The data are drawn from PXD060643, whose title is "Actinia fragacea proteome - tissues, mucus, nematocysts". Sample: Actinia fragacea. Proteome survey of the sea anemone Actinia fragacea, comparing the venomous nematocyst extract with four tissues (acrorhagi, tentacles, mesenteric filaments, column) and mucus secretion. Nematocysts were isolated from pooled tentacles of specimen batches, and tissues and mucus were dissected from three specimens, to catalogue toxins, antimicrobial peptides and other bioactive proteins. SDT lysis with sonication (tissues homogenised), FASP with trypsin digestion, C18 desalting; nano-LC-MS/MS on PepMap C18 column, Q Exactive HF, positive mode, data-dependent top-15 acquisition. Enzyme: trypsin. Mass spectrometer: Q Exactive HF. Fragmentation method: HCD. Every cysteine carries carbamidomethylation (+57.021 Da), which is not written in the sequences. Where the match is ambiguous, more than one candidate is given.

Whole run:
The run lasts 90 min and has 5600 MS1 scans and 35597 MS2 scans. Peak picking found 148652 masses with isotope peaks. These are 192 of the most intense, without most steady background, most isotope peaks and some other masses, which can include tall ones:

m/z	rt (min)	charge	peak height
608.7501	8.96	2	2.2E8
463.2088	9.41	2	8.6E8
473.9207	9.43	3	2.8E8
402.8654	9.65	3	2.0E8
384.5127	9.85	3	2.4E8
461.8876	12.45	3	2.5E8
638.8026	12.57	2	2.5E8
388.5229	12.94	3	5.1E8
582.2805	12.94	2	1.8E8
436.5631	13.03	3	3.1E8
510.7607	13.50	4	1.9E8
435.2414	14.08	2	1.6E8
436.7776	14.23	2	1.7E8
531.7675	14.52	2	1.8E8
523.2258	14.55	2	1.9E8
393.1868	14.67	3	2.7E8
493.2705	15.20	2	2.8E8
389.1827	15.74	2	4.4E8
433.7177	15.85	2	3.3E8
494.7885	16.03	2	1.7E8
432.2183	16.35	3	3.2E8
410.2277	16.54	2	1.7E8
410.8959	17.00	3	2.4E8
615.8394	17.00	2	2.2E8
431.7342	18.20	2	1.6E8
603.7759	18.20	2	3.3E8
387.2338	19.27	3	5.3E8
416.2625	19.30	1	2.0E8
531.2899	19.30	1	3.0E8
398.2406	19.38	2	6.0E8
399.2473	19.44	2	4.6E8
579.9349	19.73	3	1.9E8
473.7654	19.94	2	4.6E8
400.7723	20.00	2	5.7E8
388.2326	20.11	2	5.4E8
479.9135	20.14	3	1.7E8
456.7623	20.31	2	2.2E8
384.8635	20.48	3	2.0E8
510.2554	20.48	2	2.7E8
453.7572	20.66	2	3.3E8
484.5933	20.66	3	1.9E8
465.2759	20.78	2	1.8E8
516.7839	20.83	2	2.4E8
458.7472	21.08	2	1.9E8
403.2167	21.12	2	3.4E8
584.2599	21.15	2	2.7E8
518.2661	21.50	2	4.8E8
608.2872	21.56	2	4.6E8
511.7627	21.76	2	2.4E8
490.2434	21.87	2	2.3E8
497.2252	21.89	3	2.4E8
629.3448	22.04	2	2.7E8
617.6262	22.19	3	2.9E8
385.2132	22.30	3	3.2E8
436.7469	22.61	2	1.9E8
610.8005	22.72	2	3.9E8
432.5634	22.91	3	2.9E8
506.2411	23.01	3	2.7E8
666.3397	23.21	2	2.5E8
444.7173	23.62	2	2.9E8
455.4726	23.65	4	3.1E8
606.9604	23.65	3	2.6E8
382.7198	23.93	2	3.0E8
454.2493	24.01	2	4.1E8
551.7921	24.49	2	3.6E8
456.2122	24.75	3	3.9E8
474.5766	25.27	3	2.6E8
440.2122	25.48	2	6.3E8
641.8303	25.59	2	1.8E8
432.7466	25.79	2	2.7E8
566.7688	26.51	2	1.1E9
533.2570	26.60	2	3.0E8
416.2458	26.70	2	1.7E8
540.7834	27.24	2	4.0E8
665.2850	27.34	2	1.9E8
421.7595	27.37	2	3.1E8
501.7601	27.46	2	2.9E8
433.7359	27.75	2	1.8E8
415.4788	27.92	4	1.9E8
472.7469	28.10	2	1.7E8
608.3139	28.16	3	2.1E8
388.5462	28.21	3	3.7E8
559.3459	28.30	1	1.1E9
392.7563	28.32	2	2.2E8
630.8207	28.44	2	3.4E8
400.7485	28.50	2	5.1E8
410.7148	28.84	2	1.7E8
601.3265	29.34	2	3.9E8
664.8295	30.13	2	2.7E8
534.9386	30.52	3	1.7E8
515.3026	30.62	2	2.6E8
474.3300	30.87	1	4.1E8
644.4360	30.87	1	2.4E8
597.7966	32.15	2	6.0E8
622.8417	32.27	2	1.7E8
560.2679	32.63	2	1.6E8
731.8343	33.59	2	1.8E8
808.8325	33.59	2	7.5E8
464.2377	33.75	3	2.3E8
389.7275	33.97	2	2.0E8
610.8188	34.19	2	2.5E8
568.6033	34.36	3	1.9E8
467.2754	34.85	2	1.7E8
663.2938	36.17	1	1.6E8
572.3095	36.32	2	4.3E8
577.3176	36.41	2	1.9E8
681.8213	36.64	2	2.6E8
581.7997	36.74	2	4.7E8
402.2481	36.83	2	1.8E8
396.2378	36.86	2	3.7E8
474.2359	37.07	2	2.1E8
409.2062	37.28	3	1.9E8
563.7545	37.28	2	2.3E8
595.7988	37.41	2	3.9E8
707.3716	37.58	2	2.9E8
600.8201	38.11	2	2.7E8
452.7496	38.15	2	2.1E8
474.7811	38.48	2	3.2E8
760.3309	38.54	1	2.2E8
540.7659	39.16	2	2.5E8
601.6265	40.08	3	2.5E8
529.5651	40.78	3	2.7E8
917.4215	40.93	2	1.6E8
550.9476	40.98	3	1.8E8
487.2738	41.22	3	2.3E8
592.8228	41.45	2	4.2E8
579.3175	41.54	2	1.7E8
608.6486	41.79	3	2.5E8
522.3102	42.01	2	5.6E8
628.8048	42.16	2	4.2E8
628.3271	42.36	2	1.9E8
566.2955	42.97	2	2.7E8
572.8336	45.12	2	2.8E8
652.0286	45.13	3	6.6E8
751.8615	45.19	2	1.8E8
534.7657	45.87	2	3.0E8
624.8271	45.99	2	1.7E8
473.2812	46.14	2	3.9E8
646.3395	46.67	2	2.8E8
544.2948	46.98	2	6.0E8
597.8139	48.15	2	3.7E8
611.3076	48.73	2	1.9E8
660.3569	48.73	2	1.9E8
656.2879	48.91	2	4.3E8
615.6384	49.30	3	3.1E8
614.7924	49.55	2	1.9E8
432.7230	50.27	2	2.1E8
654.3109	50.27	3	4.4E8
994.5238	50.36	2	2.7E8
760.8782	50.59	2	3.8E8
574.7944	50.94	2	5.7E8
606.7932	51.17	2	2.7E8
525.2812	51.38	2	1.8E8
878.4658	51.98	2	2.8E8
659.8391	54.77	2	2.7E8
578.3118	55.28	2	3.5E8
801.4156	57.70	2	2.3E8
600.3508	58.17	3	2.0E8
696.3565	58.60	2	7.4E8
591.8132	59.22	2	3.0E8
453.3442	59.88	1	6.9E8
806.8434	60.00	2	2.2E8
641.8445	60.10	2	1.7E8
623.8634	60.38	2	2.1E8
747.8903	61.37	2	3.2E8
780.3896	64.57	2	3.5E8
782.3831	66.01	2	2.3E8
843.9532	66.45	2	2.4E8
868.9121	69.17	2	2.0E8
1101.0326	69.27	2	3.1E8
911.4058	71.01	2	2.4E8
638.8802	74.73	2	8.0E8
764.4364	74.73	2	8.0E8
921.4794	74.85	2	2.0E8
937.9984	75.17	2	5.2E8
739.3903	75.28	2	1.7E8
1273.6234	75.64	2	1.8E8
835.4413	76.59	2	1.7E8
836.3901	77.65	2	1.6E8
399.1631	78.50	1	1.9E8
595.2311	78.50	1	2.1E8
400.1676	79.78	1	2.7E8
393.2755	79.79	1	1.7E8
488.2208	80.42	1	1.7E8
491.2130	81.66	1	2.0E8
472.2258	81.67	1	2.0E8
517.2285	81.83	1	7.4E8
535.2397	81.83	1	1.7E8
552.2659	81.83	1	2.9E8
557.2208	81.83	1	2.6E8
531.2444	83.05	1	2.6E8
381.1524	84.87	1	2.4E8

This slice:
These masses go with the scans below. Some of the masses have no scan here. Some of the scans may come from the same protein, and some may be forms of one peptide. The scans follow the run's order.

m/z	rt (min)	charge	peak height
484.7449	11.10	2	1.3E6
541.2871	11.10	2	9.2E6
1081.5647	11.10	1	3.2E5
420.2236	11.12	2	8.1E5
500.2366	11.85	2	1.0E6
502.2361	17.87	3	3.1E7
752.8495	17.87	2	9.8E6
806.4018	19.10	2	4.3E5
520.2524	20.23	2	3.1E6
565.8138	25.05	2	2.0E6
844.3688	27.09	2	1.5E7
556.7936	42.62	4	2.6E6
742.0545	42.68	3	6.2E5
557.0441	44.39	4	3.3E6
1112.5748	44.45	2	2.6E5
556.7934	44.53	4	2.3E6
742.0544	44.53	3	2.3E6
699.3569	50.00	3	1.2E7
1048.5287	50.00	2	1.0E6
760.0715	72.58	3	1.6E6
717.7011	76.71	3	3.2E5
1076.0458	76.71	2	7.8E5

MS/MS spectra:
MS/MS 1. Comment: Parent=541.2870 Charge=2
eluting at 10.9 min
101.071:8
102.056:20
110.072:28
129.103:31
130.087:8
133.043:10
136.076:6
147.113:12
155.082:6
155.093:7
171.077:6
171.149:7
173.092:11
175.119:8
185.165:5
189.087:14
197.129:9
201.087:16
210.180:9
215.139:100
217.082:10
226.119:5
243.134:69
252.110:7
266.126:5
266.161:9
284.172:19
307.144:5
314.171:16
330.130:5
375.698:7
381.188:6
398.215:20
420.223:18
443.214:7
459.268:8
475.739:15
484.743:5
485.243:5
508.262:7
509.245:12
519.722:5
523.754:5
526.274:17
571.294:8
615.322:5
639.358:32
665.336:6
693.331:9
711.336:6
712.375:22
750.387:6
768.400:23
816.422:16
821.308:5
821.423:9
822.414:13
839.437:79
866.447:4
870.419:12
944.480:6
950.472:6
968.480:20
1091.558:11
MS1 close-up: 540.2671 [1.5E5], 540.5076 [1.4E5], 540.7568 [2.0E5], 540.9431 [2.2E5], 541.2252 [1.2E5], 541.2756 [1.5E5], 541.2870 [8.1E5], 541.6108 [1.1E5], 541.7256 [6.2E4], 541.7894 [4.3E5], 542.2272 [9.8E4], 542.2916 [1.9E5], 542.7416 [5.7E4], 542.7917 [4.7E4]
Putative IDs:
#1 LEAEIQNHK	99%
Source protein: Spectrin alpha chain, non-erythrocytic 1-like (LOC116308157, A0A6P8J9G7, Actinia tenebrosa)
Explained peaks: {"y1": 147.113, "y2": 284.172, "y3": 398.215, "y4": 526.274, "y5": 639.358, "y6": 768.400, "y7": 839.437, "y7^2": 420.223, "y8": 968.480, "y8^2": 484.743, "b2": 243.134, "b3": 314.171, "b4": 443.214, "y1-H2O": 129.103, "y1-NH3": 130.087, "y2-H2O": 266.161, "y3-NH3": 381.188, "y4-H2O": 508.262, "y4-NH3": 509.245, "y6-H2O": 750.387, "y6-H2O^2": 375.698, "y7-H2O": 821.423, "y7-NH3": 822.414, "y8-H2O": 950.472, "y8-H2O^2": 475.739, "a2": 215.139, "internal EA-CO": 173.092, "internal EA": 201.087, "internal NH": 252.110, "internal EAE": 330.130, "immonium Q": 101.071, "immonium E": 102.056, "immonium H": 110.072, "y8^2 isotope": 485.243}

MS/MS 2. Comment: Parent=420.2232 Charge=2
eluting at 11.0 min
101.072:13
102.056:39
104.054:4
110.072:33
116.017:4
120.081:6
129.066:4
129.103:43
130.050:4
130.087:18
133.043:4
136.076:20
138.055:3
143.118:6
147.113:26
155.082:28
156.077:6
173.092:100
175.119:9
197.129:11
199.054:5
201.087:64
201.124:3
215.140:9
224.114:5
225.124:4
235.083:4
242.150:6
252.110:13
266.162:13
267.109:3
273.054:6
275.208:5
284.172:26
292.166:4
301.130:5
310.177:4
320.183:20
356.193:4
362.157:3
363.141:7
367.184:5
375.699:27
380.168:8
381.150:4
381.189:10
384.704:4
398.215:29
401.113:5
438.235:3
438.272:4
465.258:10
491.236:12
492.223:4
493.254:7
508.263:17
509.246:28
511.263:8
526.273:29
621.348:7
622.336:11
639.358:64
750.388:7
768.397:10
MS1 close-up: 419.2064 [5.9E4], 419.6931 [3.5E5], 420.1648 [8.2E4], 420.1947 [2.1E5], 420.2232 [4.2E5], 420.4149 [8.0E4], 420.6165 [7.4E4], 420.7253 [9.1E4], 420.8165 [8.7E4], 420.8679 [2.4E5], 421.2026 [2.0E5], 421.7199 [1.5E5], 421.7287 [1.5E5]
Compared with scan 1, this peptide measures about 242.13 Da lighter. The two peak together, so the shorter may have broken off the longer in the ion source. The peaks in common include that scan's y1, y2, y3, y4, y5 and y6. Shifted by that mass: that scan's b4 to 201.087 (b2 here).
Putative IDs:
#1 AEIQNHK	99%
Source protein: Spectrin alpha chain, non-erythrocytic 1-like (LOC116308157, A0A6P8J9G7, Actinia tenebrosa)
Explained peaks: {"y1": 147.113, "y2": 284.172, "y3": 398.215, "y4": 526.273, "y5": 639.358, "y5^2": 320.183, "y6": 768.397, "y6^2": 384.704, "b2": 201.087, "y1-H2O": 129.103, "y1-NH3": 130.087, "y2-H2O": 266.162, "y3-NH3": 381.189, "y4-H2O": 508.263, "y4-NH3": 509.246, "y5-NH3": 622.336, "y6-H2O": 750.388, "y6-H2O^2": 375.699, "a2": 173.092, "internal NH-CO": 224.114, "internal IQ": 242.150, "internal NH": 252.110, "internal IQN": 356.193, "internal QNH": 380.168, "internal IQNH": 493.254, "immonium Q": 101.072, "immonium E": 102.056, "immonium H": 110.072}

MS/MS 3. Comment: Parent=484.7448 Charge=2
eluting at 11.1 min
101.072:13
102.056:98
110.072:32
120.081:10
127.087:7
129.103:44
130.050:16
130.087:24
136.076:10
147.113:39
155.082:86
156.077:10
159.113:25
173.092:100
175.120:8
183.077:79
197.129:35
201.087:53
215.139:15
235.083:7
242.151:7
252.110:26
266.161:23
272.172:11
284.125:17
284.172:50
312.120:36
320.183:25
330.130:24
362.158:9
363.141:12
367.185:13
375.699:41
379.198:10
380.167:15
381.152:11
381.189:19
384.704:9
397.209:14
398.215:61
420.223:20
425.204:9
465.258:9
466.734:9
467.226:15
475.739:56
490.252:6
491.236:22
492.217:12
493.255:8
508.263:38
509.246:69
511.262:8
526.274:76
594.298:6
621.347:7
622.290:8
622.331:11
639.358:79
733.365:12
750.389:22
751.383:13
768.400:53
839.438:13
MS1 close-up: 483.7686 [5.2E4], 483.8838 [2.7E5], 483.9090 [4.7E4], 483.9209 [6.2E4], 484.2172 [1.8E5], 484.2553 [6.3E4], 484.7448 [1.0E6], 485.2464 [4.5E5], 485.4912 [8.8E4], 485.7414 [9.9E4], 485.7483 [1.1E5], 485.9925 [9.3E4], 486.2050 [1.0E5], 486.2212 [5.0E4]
Compared with scan 1, this peptide measures about 113.08 Da lighter. The two peak together, so the shorter may have broken off the longer in the ion source. Shared peaks include that scan's y1, y2, y3, y4, y5, y6, y7 and y7^2. Moved by the same mass: that scan's b3 to 201.087 (b2 here), b4 to 330.130 (b3 here).
Putative IDs:
#1 EAEIQNHK	99%
Source protein: Spectrin alpha chain, non-erythrocytic 1-like (LOC116308157, A0A6P8J9G7, Actinia tenebrosa)
Explained peaks: {"y1": 147.113, "y2": 284.172, "y3": 398.215, "y4": 526.274, "y5": 639.358, "y5^2": 320.183, "y6": 768.400, "y6^2": 384.704, "y7": 839.438, "y7^2": 420.223, "b2": 201.087, "b3": 330.130, "y1-H2O": 129.103, "y1-NH3": 130.087, "y2-H2O": 266.161, "y3-NH3": 381.189, "y4-H2O": 508.263, "y4-NH3": 509.246, "y5-NH3": 622.331, "y6-H2O": 750.389, "y6-H2O^2": 375.699, "b2-H2O": 183.077, "b3-H2O": 312.120, "b4-H2O": 425.204, "a1": 102.056, "a2": 173.092, "parent-H2O^2": 475.739, "internal IQ": 242.151, "internal NH": 252.110, "internal QNH": 380.167, "internal IQNH": 493.255, "immonium Q": 101.072, "immonium H": 110.072}

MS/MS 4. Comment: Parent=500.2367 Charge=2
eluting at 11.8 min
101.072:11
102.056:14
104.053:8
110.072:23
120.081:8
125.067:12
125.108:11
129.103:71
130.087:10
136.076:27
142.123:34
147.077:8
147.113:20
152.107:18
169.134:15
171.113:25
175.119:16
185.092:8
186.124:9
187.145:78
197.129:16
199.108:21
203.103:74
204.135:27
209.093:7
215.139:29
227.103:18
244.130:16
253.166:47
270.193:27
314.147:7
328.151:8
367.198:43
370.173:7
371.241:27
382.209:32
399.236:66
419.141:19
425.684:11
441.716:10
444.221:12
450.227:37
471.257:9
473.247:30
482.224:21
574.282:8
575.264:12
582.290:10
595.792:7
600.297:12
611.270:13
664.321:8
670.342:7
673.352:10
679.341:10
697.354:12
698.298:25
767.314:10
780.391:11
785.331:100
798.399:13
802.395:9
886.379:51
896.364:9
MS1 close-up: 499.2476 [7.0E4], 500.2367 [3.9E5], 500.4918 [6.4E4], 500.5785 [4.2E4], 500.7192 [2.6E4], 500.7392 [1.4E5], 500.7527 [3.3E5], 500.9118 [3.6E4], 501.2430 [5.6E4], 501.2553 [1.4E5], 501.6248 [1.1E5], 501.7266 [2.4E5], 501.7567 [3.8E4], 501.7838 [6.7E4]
Putative IDs:
#1 LTSSEDYGK	99%
Source protein: Spectrin alpha chain, non-erythrocytic 1-like (LOC116308157, A0A6P8J9G7, Actinia tenebrosa)
Explained peaks: {"y1": 147.113, "y2": 204.135, "y3": 367.198, "y4": 482.224, "y5": 611.270, "y6": 698.298, "y7": 785.331, "y8": 886.379, "b2": 215.139, "y1-H2O": 129.103, "y1-NH3": 130.087, "y2-H2O": 186.124, "y7-H2O": 767.314, "b2-H2O": 197.129, "a2": 187.145, "internal SSED": 419.141, "immonium E": 102.056, "immonium Y": 136.076}

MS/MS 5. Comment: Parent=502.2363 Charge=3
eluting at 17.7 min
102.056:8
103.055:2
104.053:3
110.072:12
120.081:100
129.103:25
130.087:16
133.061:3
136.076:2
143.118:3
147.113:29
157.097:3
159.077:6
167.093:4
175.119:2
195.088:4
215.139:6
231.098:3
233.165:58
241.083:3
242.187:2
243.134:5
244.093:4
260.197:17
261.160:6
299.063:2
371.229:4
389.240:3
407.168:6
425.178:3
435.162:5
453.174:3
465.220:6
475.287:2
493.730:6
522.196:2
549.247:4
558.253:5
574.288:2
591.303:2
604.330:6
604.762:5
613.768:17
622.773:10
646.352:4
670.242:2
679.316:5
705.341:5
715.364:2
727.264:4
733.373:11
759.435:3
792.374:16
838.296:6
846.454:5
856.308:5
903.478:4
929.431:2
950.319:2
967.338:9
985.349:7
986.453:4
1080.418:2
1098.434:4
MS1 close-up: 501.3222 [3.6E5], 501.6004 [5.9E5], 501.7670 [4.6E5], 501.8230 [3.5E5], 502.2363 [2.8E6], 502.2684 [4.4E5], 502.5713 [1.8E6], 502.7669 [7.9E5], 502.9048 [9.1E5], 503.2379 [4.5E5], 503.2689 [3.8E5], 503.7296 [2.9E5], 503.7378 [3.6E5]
Putative IDs:
#1 FIEEGHSNSDEIK	99%
Source protein: Spectrin alpha chain, non-erythrocytic 1-like (LOC116308157, A0A6P8J9G7, Actinia tenebrosa)
Explained peaks: {"y1": 147.113, "y2": 260.197, "y3": 389.240, "y5": 591.303, "y6": 705.341, "y7": 792.374, "y8": 929.431, "y8^2": 465.220, "y9": 986.453, "y9^2": 493.730, "y10^2": 558.253, "y11^2": 622.773, "y12^2": 679.316, "b2": 261.160, "y1-H2O": 129.103, "y1-NH3": 130.087, "y2-H2O": 242.187, "y3-H2O": 371.229, "y10-H2O^2": 549.247, "y11-H2O^2": 613.768, "a2": 233.165, "internal GH-CO": 167.093, "internal GH": 195.088, "internal IE-CO": 215.139, "internal IE": 243.134, "internal EEGH": 453.174, "immonium E": 102.056, "immonium H": 110.072, "immonium F": 120.081}

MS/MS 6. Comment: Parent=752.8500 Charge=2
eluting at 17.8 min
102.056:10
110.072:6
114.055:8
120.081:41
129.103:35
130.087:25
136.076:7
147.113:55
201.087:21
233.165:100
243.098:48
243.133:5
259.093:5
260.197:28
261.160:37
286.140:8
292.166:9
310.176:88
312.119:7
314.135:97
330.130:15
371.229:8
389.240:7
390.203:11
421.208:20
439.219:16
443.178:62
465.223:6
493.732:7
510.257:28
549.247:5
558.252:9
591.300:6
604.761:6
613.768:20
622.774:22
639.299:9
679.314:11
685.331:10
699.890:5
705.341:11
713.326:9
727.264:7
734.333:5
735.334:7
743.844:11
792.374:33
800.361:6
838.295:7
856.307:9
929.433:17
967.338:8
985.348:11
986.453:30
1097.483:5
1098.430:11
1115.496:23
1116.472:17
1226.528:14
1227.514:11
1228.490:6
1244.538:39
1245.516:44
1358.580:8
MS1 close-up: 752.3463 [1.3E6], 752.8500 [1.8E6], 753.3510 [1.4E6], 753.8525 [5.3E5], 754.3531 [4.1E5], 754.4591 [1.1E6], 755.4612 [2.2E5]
Same neutral mass as scan 5, at another charge and at about the same time. Recurring here: that scan's y7, y8, y8^2, y9, y9^2, y10^2, y11^2 and y12^2.
Putative IDs:
#1 FIEEGHSNSDEIK	99%
Source protein: Spectrin alpha chain, non-erythrocytic 1-like (LOC116308157, A0A6P8J9G7, Actinia tenebrosa)
Explained peaks: {"y1": 147.113, "y2": 260.197, "y3": 389.240, "y5": 591.300, "y6": 705.341, "y7": 792.374, "y8": 929.433, "y8^2": 465.223, "y9": 986.453, "y9^2": 493.732, "y10": 1115.496, "y10^2": 558.252, "y11": 1244.538, "y11^2": 622.774, "y12^2": 679.314, "b2": 261.160, "b3": 390.203, "b6": 713.326, "b7": 800.361, "b12": 1358.580, "y1-H2O": 129.103, "y1-NH3": 130.087, "y3-H2O": 371.229, "y10-H2O": 1097.483, "y10-H2O^2": 549.247, "y11-H2O": 1226.528, "y11-H2O^2": 613.768, "a2": 233.165, "a6": 685.331, "parent-H2O^2": 743.844, "internal IE": 243.133, "internal EE": 259.093, "immonium E": 102.056, "immonium H": 110.072, "immonium F": 120.081}

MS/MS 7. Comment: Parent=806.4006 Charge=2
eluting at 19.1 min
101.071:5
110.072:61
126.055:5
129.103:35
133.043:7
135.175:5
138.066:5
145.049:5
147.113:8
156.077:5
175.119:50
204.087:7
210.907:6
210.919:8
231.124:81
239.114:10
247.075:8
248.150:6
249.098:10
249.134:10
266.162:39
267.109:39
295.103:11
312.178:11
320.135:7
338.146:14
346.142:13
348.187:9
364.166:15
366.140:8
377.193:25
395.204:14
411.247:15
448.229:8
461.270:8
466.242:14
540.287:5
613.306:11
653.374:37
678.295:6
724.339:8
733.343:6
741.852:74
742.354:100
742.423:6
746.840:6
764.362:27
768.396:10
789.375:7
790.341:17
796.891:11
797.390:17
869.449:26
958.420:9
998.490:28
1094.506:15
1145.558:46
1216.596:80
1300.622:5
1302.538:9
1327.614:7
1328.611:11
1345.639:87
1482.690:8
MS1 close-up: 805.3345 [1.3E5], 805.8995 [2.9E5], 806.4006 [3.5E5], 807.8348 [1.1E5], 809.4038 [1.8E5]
Putative IDs:
#1 KHEAFETDLEVHR with an M+1 precursor	99%
Source protein: Spectrin alpha chain, non-erythrocytic 1-like (LOC116308157, A0A6P8J9G7, Actinia tenebrosa)
Explained peaks: {"y1": 175.119, "y2": 312.178, "y3": 411.247, "y4": 540.287, "y5": 653.374, "y6": 768.396, "y7": 869.449, "y8": 998.490, "y9": 1145.558, "y10": 1216.596, "y11": 1345.639, "y12": 1482.690, "y12^2": 741.852, "b2": 266.162, "b3": 395.204, "b4": 466.242, "b5": 613.306, "b6": 742.354, "b8": 958.420, "y11-NH3": 1328.611, "y12-NH3^2": 733.343, "b2-H2O": 248.150, "b2-NH3": 249.134, "b3-H2O": 377.193, "b4-H2O": 448.229, "b6-H2O": 724.339, "parent-H2O^2": 796.891, "parent-NH3^2": 797.390, "internal HE-CO": 239.114, "internal HE-H2O": 249.098, "internal HE": 267.109, "internal HEA-H2O": 320.135, "internal HEA": 338.146, "immonium H": 110.072}

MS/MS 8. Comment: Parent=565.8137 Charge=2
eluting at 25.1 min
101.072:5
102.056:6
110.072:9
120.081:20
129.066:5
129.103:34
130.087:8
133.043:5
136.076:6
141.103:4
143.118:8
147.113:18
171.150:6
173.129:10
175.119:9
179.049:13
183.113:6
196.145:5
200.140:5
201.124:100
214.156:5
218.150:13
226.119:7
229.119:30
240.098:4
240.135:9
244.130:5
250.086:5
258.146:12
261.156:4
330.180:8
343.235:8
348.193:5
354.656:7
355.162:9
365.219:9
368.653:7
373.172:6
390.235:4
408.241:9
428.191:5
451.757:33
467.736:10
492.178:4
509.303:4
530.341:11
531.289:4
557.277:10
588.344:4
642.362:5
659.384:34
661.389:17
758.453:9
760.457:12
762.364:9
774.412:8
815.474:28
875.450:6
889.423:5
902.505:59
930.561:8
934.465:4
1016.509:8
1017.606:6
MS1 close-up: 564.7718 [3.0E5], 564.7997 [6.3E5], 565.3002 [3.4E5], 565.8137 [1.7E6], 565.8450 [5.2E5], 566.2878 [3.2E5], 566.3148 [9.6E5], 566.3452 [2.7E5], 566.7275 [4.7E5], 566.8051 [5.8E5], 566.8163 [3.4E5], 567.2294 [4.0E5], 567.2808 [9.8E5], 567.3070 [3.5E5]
Putative IDs:
#1 DLSGVENLRK	99%
Source protein: Spectrin alpha chain, non-erythrocytic 1-like (LOC116308157, A0A6P8J9G7, Actinia tenebrosa)
Explained peaks: {"y1": 147.113, "y4": 530.341, "y5": 659.384, "y6": 758.453, "y7": 815.474, "y7^2": 408.241, "y8": 902.505, "y8^2": 451.757, "b2": 229.119, "b4": 373.172, "y1-H2O": 129.103, "y1-NH3": 130.087, "y5-NH3": 642.362, "b4-H2O": 355.162, "a2": 201.124, "internal SGV-H2O": 226.119, "internal LSG-H2O": 240.135, "internal SGV": 244.130, "internal LSG": 258.146, "immonium E": 102.056}

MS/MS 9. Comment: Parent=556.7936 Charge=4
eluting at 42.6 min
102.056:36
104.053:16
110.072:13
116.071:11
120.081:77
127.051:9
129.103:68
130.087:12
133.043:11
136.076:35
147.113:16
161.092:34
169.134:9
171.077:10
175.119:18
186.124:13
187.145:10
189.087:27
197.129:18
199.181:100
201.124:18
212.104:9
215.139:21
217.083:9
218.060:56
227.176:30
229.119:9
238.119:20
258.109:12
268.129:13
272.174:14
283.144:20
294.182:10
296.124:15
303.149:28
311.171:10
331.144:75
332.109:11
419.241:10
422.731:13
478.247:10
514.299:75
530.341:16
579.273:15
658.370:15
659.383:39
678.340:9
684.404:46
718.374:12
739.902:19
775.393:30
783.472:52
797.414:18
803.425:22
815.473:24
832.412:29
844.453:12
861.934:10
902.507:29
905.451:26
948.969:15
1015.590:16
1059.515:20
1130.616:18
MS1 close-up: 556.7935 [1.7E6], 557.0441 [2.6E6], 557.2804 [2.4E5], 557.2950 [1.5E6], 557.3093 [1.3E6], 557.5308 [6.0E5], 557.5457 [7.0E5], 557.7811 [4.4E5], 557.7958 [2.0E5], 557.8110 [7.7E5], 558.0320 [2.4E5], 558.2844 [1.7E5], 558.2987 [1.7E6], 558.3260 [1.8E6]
Compared with scan 8, this peptide measures about 1093.53 Da heavier. The peaks in common include that scan's y1, y4, y5, y7 and y8.
Putative IDs:
#1 LLTSSEDYGKDLSGVENLRK	99%
Source protein: Spectrin alpha chain, non-erythrocytic 1-like (LOC116308157, A0A6P8J9G7, Actinia tenebrosa)
Explained peaks: {"y1": 147.113, "y4": 530.341, "y5": 659.383, "y7": 815.473, "y8": 902.507, "y9": 1015.590, "y10": 1130.616, "y12^2": 658.370, "y13^2": 739.902, "y14^2": 797.414, "y15^2": 861.934, "y16^2": 905.451, "y17^2": 948.969, "b2": 227.176, "y1-H2O": 129.103, "y1-NH3": 130.087, "a2": 199.181, "internal SED": 332.109, "immonium E": 102.056, "immonium Y": 136.076}

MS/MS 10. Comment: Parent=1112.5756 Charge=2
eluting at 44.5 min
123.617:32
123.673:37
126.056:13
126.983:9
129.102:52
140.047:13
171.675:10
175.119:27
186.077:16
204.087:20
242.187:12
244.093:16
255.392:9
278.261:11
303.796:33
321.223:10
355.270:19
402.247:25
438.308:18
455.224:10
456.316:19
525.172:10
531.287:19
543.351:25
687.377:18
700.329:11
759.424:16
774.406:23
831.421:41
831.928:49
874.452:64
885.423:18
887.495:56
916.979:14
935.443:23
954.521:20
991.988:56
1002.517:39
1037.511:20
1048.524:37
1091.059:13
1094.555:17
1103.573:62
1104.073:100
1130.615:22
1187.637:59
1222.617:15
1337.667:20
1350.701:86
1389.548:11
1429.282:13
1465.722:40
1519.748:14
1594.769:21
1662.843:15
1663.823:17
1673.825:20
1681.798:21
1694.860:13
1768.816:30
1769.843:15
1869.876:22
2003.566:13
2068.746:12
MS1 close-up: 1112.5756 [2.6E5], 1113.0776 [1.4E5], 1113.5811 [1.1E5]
Putative IDs:
#1 KLLTSSEDYGKDLSGVENLR	99%
Source protein: Spectrin alpha chain, non-erythrocytic 1-like (LOC116308157, A0A6P8J9G7, Actinia tenebrosa)
Explained peaks: {"y1": 175.119, "y3": 402.247, "y4": 531.287, "y6": 687.377, "y7": 774.406, "y8": 887.495, "y9": 1002.517, "y10": 1130.615, "y11": 1187.637, "y12": 1350.701, "y13": 1465.722, "y15": 1681.798, "y16": 1768.816, "y17": 1869.876, "y17^2": 935.443, "y18^2": 991.988, "y19^2": 1048.524, "b2": 242.187, "b3": 355.270, "b4": 456.316, "b5": 543.351, "b7": 759.424, "b8": 874.452, "b9": 1037.511, "b11": 1222.617, "b12": 1337.667, "b15": 1594.769, "b4-H2O": 438.308, "b14-H2O": 1519.748, "parent-H2O^2": 1103.573, "parent-NH3^2": 1104.073, "internal EN": 244.093}

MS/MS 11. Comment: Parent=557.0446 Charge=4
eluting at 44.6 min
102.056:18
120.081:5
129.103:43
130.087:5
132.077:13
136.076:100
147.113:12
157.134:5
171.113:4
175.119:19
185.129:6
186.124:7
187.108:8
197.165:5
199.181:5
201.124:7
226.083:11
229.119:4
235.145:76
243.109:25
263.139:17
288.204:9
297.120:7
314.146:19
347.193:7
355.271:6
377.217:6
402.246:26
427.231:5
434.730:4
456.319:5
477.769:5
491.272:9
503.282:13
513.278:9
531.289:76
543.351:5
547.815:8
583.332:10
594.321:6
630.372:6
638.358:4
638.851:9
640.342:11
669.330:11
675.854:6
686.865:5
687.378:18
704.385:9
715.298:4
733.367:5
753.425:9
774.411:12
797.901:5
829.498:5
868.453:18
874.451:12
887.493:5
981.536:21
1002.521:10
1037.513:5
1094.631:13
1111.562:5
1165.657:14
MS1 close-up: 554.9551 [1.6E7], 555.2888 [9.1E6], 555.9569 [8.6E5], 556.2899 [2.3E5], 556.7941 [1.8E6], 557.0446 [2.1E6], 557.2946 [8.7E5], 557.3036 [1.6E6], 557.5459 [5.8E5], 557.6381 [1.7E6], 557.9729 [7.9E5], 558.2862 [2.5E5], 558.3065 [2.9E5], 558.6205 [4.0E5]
Putative IDs:
#1 KLLTSSEDYGKDLSGVENLR with an M+1 precursor	99%
Source protein: Spectrin alpha chain, non-erythrocytic 1-like (LOC116308157, A0A6P8J9G7, Actinia tenebrosa)
Explained peaks: {"y1": 175.119, "y2": 288.204, "y3": 402.246, "y4": 531.289, "y6": 687.378, "y7": 774.411, "y8": 887.493, "y9": 1002.521, "y11^2": 594.321, "y12^2": 675.854, "y13^2": 733.367, "b3": 355.271, "b4": 456.319, "b5": 543.351, "b8": 874.451, "b9": 1037.513, "b12^2": 669.330, "b15^2": 797.901, "y4-H2O": 513.278, "internal GK": 186.124, "internal LS": 201.124, "internal DL": 229.119, "immonium E": 102.056, "immonium Y": 136.076}

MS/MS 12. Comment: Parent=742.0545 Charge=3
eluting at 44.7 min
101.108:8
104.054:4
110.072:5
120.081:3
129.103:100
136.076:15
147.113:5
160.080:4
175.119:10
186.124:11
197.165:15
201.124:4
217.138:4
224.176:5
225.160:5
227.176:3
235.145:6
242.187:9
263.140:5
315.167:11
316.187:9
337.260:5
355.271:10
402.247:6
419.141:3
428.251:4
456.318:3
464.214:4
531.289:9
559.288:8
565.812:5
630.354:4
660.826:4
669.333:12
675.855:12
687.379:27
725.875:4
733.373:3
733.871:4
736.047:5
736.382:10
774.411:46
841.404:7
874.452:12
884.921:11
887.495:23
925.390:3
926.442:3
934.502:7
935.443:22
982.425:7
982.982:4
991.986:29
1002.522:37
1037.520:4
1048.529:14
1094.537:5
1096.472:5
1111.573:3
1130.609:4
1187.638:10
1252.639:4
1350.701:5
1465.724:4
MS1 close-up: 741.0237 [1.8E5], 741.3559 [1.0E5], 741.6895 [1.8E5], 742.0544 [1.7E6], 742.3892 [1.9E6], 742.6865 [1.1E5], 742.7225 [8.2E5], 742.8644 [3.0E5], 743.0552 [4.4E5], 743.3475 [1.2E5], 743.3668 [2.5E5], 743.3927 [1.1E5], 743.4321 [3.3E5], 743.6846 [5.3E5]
The same neutral mass as scan 10, at another charge and at about the same time. Shared peaks include that scan's y9, y10, y11, y12, y13, y17^2, y18^2 and y19^2.
Putative IDs:
#1 KLLTSSEDYGKDLSGVENLR	99%
Source protein: Spectrin alpha chain, non-erythrocytic 1-like (LOC116308157, A0A6P8J9G7, Actinia tenebrosa)
Explained peaks: {"y1": 175.119, "y3": 402.247, "y4": 531.289, "y5": 630.354, "y6": 687.379, "y7": 774.411, "y8": 887.495, "y9": 1002.522, "y10": 1130.609, "y10^2": 565.812, "y11": 1187.638, "y12": 1350.701, "y12^2": 675.855, "y13": 1465.724, "y13^2": 733.373, "y15^2": 841.404, "y16^2": 884.921, "y17^2": 935.443, "y18^2": 991.986, "y19^2": 1048.529, "b2": 242.187, "b3": 355.271, "b4": 456.318, "b8": 874.452, "b9": 1037.520, "b10": 1094.537, "b12^2": 669.333, "b13^2": 725.875, "y17-H2O^2": 926.442, "y18-H2O^2": 982.982, "b2-H2O": 224.176, "b2-NH3": 225.160, "b3-H2O": 337.260, "b12-NH3^2": 660.826, "a1": 101.108, "parent-H2O^3": 736.047, "parent-NH3^3": 736.382, "internal GK": 186.124, "internal LS": 201.124, "internal LL": 227.176, "internal SSED": 419.141, "internal DYGK": 464.214, "immonium Y": 136.076, "y13^2 isotope": 733.871}

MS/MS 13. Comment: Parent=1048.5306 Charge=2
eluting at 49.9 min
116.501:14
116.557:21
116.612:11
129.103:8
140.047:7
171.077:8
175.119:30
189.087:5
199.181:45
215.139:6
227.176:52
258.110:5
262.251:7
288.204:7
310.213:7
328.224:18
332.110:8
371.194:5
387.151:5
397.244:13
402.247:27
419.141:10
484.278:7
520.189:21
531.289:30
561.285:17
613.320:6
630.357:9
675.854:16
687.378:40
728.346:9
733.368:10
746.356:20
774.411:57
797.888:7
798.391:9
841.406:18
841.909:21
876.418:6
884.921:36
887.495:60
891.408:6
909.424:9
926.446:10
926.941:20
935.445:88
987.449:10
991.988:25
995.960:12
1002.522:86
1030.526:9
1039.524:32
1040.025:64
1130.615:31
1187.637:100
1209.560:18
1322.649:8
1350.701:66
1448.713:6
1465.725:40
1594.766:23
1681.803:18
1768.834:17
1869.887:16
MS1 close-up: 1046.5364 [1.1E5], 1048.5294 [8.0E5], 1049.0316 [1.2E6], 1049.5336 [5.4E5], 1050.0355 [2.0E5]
Relative to scan 10, the neutral mass is about 128.09 Da lighter. Shared peaks include scan 10's y11, y12, y13, y15, y16, y17, y17^2 and y18^2. Moved by the same mass: scan 10's b3 to 227.176 (b2 here), b4 to 328.224 (b3 here), b8 to 746.356 (b7 here), b9 to 909.424 (b8 here), b12 to 1209.560 (b11 here).
Putative IDs:
#1 LLTSSEDYGKDLSGVENLR	99%
Source protein: Spectrin alpha chain, non-erythrocytic 1-like (LOC116308157, A0A6P8J9G7, Actinia tenebrosa)
Explained peaks: {"y1": 175.119, "y2": 288.204, "y3": 402.247, "y4": 531.289, "y5": 630.357, "y6": 687.378, "y7": 774.411, "y8": 887.495, "y9": 1002.522, "y10": 1130.615, "y11": 1187.637, "y12": 1350.701, "y12^2": 675.854, "y13": 1465.725, "y13^2": 733.368, "y14": 1594.766, "y14^2": 797.888, "y15": 1681.803, "y15^2": 841.406, "y16": 1768.834, "y16^2": 884.921, "y17": 1869.887, "y17^2": 935.445, "y18^2": 991.988, "b2": 227.176, "b3": 328.224, "b7": 746.356, "b8": 909.424, "b11": 1209.560, "b12": 1322.649, "y17-H2O^2": 926.446, "y17-NH3^2": 926.941, "b3-H2O": 310.213, "b4-H2O": 397.244, "b5-H2O": 484.278, "b6-H2O": 613.320, "b7-H2O": 728.346, "b8-H2O": 891.408, "a2": 199.181, "parent-H2O^2": 1039.524, "parent-NH3^2": 1040.025, "internal TS-H2O": 171.077, "internal TS": 189.087, "internal LT": 215.139, "internal SED": 332.110, "internal SSED": 419.141, "y14^2 isotope": 798.391, "y15^2 isotope": 841.909}

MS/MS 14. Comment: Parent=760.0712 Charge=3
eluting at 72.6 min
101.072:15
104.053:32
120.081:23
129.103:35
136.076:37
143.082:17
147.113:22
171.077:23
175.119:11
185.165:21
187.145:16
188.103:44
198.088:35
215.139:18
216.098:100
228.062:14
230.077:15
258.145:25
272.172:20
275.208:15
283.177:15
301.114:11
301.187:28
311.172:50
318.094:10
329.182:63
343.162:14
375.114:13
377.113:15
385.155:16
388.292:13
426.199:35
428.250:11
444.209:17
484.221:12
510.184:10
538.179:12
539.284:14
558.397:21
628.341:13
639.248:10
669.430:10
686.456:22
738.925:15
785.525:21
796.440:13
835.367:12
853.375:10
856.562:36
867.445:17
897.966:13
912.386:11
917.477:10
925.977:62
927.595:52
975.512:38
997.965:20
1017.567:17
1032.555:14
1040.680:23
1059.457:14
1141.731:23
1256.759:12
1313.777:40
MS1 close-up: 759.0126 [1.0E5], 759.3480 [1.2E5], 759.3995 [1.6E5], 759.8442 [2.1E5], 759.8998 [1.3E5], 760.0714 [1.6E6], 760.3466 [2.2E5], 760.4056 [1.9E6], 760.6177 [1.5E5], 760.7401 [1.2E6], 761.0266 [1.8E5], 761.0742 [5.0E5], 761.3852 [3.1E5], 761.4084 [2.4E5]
Putative IDs:
#1 NTLVGSDDYGDTLAAVQGLLKK	99%
Source protein: Spectrin alpha chain, non-erythrocytic 1-like (LOC116308157, A0A6P8J9G7, Actinia tenebrosa)
Explained peaks: {"y1": 147.113, "y2": 275.208, "y3": 388.292, "y5": 558.397, "y6": 686.456, "y7": 785.525, "y8": 856.562, "y9": 927.595, "y10": 1040.680, "y11": 1141.731, "y12": 1256.759, "y13": 1313.777, "y14^2": 738.925, "y15^2": 796.440, "y18^2": 925.977, "y19^2": 975.512, "b2": 216.098, "b3": 329.182, "b4": 428.250, "y1-H2O": 129.103, "y6-NH3": 669.430, "b2-H2O": 198.088, "b3-H2O": 311.172, "a2": 188.103, "a3": 301.187, "internal AA": 143.082, "internal TL-CO": 187.145, "internal TL": 215.139, "internal SDD": 318.094, "internal GSDD": 375.114, "immonium Q": 101.072, "immonium Y": 136.076}

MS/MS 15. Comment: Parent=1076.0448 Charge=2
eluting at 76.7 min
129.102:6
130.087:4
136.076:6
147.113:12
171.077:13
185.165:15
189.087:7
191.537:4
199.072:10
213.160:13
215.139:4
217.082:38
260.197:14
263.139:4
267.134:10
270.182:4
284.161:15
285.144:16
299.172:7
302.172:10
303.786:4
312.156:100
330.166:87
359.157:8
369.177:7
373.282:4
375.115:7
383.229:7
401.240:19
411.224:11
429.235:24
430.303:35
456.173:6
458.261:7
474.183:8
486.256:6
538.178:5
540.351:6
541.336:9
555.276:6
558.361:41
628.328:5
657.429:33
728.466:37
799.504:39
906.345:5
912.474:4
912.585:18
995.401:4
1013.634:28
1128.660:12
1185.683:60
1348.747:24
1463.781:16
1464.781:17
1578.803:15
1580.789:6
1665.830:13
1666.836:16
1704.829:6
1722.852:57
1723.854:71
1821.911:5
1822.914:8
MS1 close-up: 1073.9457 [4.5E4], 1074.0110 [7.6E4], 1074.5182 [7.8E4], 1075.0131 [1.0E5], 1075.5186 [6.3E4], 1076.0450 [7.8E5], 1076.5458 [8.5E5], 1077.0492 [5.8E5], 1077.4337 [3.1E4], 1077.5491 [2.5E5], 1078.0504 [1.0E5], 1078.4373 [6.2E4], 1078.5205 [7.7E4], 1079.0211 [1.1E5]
Putative IDs:
#1 N[Deamidated]TLVGSDDYGDTLAAVQGLLK	95%
Source protein: Spectrin alpha chain, non-erythrocytic 1-like (LOC116308157, A0A6P8J9G7, Actinia tenebrosa)
Explained peaks: {"y1": 147.113, "y2": 260.197, "y3": 373.282, "y4": 430.303, "y5": 558.361, "y6": 657.429, "y7": 728.466, "y8": 799.504, "y9": 912.585, "y10": 1013.634, "y11": 1128.660, "y12": 1185.683, "y13": 1348.747, "y14": 1463.781, "y15": 1578.803, "y16": 1665.830, "y17": 1722.852, "y18": 1821.911, "b2": 217.082, "b3": 330.166, "b4": 429.235, "b5": 486.256, "y1-H2O": 129.102, "y1-NH3": 130.087, "y5-NH3": 541.336, "b2-H2O": 199.072, "b3-H2O": 312.156, "b4-H2O": 411.224, "b6-H2O": 555.276, "a2": 189.087, "a3": 302.172, "a4": 401.240, "a5": 458.261, "internal LV-CO": 185.165, "internal LV": 213.160, "internal TL": 215.139, "internal LVG": 270.182, "internal AVQ": 299.172, "internal VGSD": 359.157, "internal GSDD": 375.115, "immonium Y": 136.076, "y14 isotope": 1464.781, "y16 isotope": 1666.836, "y17 isotope": 1723.854, "y18 isotope": 1822.914}

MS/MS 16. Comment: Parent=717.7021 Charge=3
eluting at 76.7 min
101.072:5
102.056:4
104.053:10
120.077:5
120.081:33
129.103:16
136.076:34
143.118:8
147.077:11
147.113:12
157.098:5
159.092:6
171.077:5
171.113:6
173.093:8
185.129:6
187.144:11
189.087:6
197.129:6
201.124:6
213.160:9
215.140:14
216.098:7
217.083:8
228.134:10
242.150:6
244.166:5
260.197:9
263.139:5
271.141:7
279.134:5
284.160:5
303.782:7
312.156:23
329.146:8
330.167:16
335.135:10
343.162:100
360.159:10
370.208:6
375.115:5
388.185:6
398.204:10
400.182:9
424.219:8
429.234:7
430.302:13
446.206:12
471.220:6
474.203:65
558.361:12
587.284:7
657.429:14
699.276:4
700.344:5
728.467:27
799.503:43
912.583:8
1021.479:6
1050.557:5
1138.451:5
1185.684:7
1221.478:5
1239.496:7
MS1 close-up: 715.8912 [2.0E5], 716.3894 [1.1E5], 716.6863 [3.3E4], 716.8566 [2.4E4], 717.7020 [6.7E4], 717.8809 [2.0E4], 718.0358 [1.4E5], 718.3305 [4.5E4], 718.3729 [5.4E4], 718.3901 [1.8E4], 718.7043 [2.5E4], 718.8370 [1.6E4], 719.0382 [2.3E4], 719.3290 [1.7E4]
Same neutral mass as scan 15, at another charge and at about the same time. Recurring here: that scan's y2, y4, y5, y6, y7, y8, y9 and y12.
Putative IDs:
#1 N[Deamidated]TLVGSDDYGDTLAAVQGLLK	95%
Source protein: Spectrin alpha chain, non-erythrocytic 1-like (LOC116308157, A0A6P8J9G7, Actinia tenebrosa)
Explained peaks: {"y1": 147.113, "y2": 260.197, "y3^2": 187.144, "y4": 430.302, "y5": 558.361, "y6": 657.429, "y7": 728.467, "y8": 799.503, "y9": 912.583, "y12": 1185.684, "b2": 217.083, "b3": 330.167, "b4": 429.234, "b11": 1138.451, "b12": 1239.496, "y1-H2O": 129.103, "b3-H2O": 312.156, "b12-H2O": 1221.478, "a2": 189.087, "internal AAV": 242.150, "internal AAVQ": 370.208, "internal GSDD": 375.115, "immonium Q": 101.072, "immonium Y": 136.076}

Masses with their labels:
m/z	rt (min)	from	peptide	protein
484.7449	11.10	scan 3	EAEIQNHK	Spectrin alpha chain, non-erythrocytic 1-like (A0A6P8J9G7)
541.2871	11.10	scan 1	LEAEIQNHK	Spectrin alpha chain, non-erythrocytic 1-like (A0A6P8J9G7)
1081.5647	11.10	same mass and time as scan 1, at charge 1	LEAEIQNHK	Spectrin alpha chain, non-erythrocytic 1-like (A0A6P8J9G7)
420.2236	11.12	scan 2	AEIQNHK	Spectrin alpha chain, non-erythrocytic 1-like (A0A6P8J9G7)
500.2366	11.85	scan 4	LTSSEDYGK	Spectrin alpha chain, non-erythrocytic 1-like (A0A6P8J9G7)
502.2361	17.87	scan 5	FIEEGHSNSDEIK	Spectrin alpha chain, non-erythrocytic 1-like (A0A6P8J9G7)
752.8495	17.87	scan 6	FIEEGHSNSDEIK	Spectrin alpha chain, non-erythrocytic 1-like (A0A6P8J9G7)
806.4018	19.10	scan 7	KHEAFETDLEVHR with an M+1 precursor	Spectrin alpha chain, non-erythrocytic 1-like (A0A6P8J9G7)
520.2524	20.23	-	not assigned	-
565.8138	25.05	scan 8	DLSGVENLRK	Spectrin alpha chain, non-erythrocytic 1-like (A0A6P8J9G7)
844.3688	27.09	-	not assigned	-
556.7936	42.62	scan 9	LLTSSEDYGKDLSGVENLRK	Spectrin alpha chain, non-erythrocytic 1-like (A0A6P8J9G7)
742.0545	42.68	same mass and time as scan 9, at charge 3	LLTSSEDYGKDLSGVENLRK	Spectrin alpha chain, non-erythrocytic 1-like (A0A6P8J9G7)
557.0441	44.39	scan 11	KLLTSSEDYGKDLSGVENLR with an M+1 precursor	Spectrin alpha chain, non-erythrocytic 1-like (A0A6P8J9G7)
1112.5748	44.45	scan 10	KLLTSSEDYGKDLSGVENLR	Spectrin alpha chain, non-erythrocytic 1-like (A0A6P8J9G7)
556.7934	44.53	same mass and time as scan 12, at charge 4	KLLTSSEDYGKDLSGVENLR	Spectrin alpha chain, non-erythrocytic 1-like (A0A6P8J9G7)
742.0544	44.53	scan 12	KLLTSSEDYGKDLSGVENLR	Spectrin alpha chain, non-erythrocytic 1-like (A0A6P8J9G7)
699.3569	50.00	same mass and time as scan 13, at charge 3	LLTSSEDYGKDLSGVENLR	Spectrin alpha chain, non-erythrocytic 1-like (A0A6P8J9G7)
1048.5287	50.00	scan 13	LLTSSEDYGKDLSGVENLR	Spectrin alpha chain, non-erythrocytic 1-like (A0A6P8J9G7)
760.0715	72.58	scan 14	NTLVGSDDYGDTLAAVQGLLKK	Spectrin alpha chain, non-erythrocytic 1-like (A0A6P8J9G7)
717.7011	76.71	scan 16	N[Deamidated]TLVGSDDYGDTLAAVQGLLK	Spectrin alpha chain, non-erythrocytic 1-like (A0A6P8J9G7)
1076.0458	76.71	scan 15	N[Deamidated]TLVGSDDYGDTLAAVQGLLK	Spectrin alpha chain, non-erythrocytic 1-like (A0A6P8J9G7)

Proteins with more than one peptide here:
- Scans 1, 2, 3, 4, 5, 6, 7, 8, 9, 10, 11, 12, 13, 14, 15 and 16: 12 peptides of Spectrin alpha chain, non-erythrocytic 1-like (LOC116308157, A0A6P8J9G7, Actinia tenebrosa). These scans cover residues 1730-1750, 1755-1763, 1776-1788 and 1836-1869 of its 2414 residues.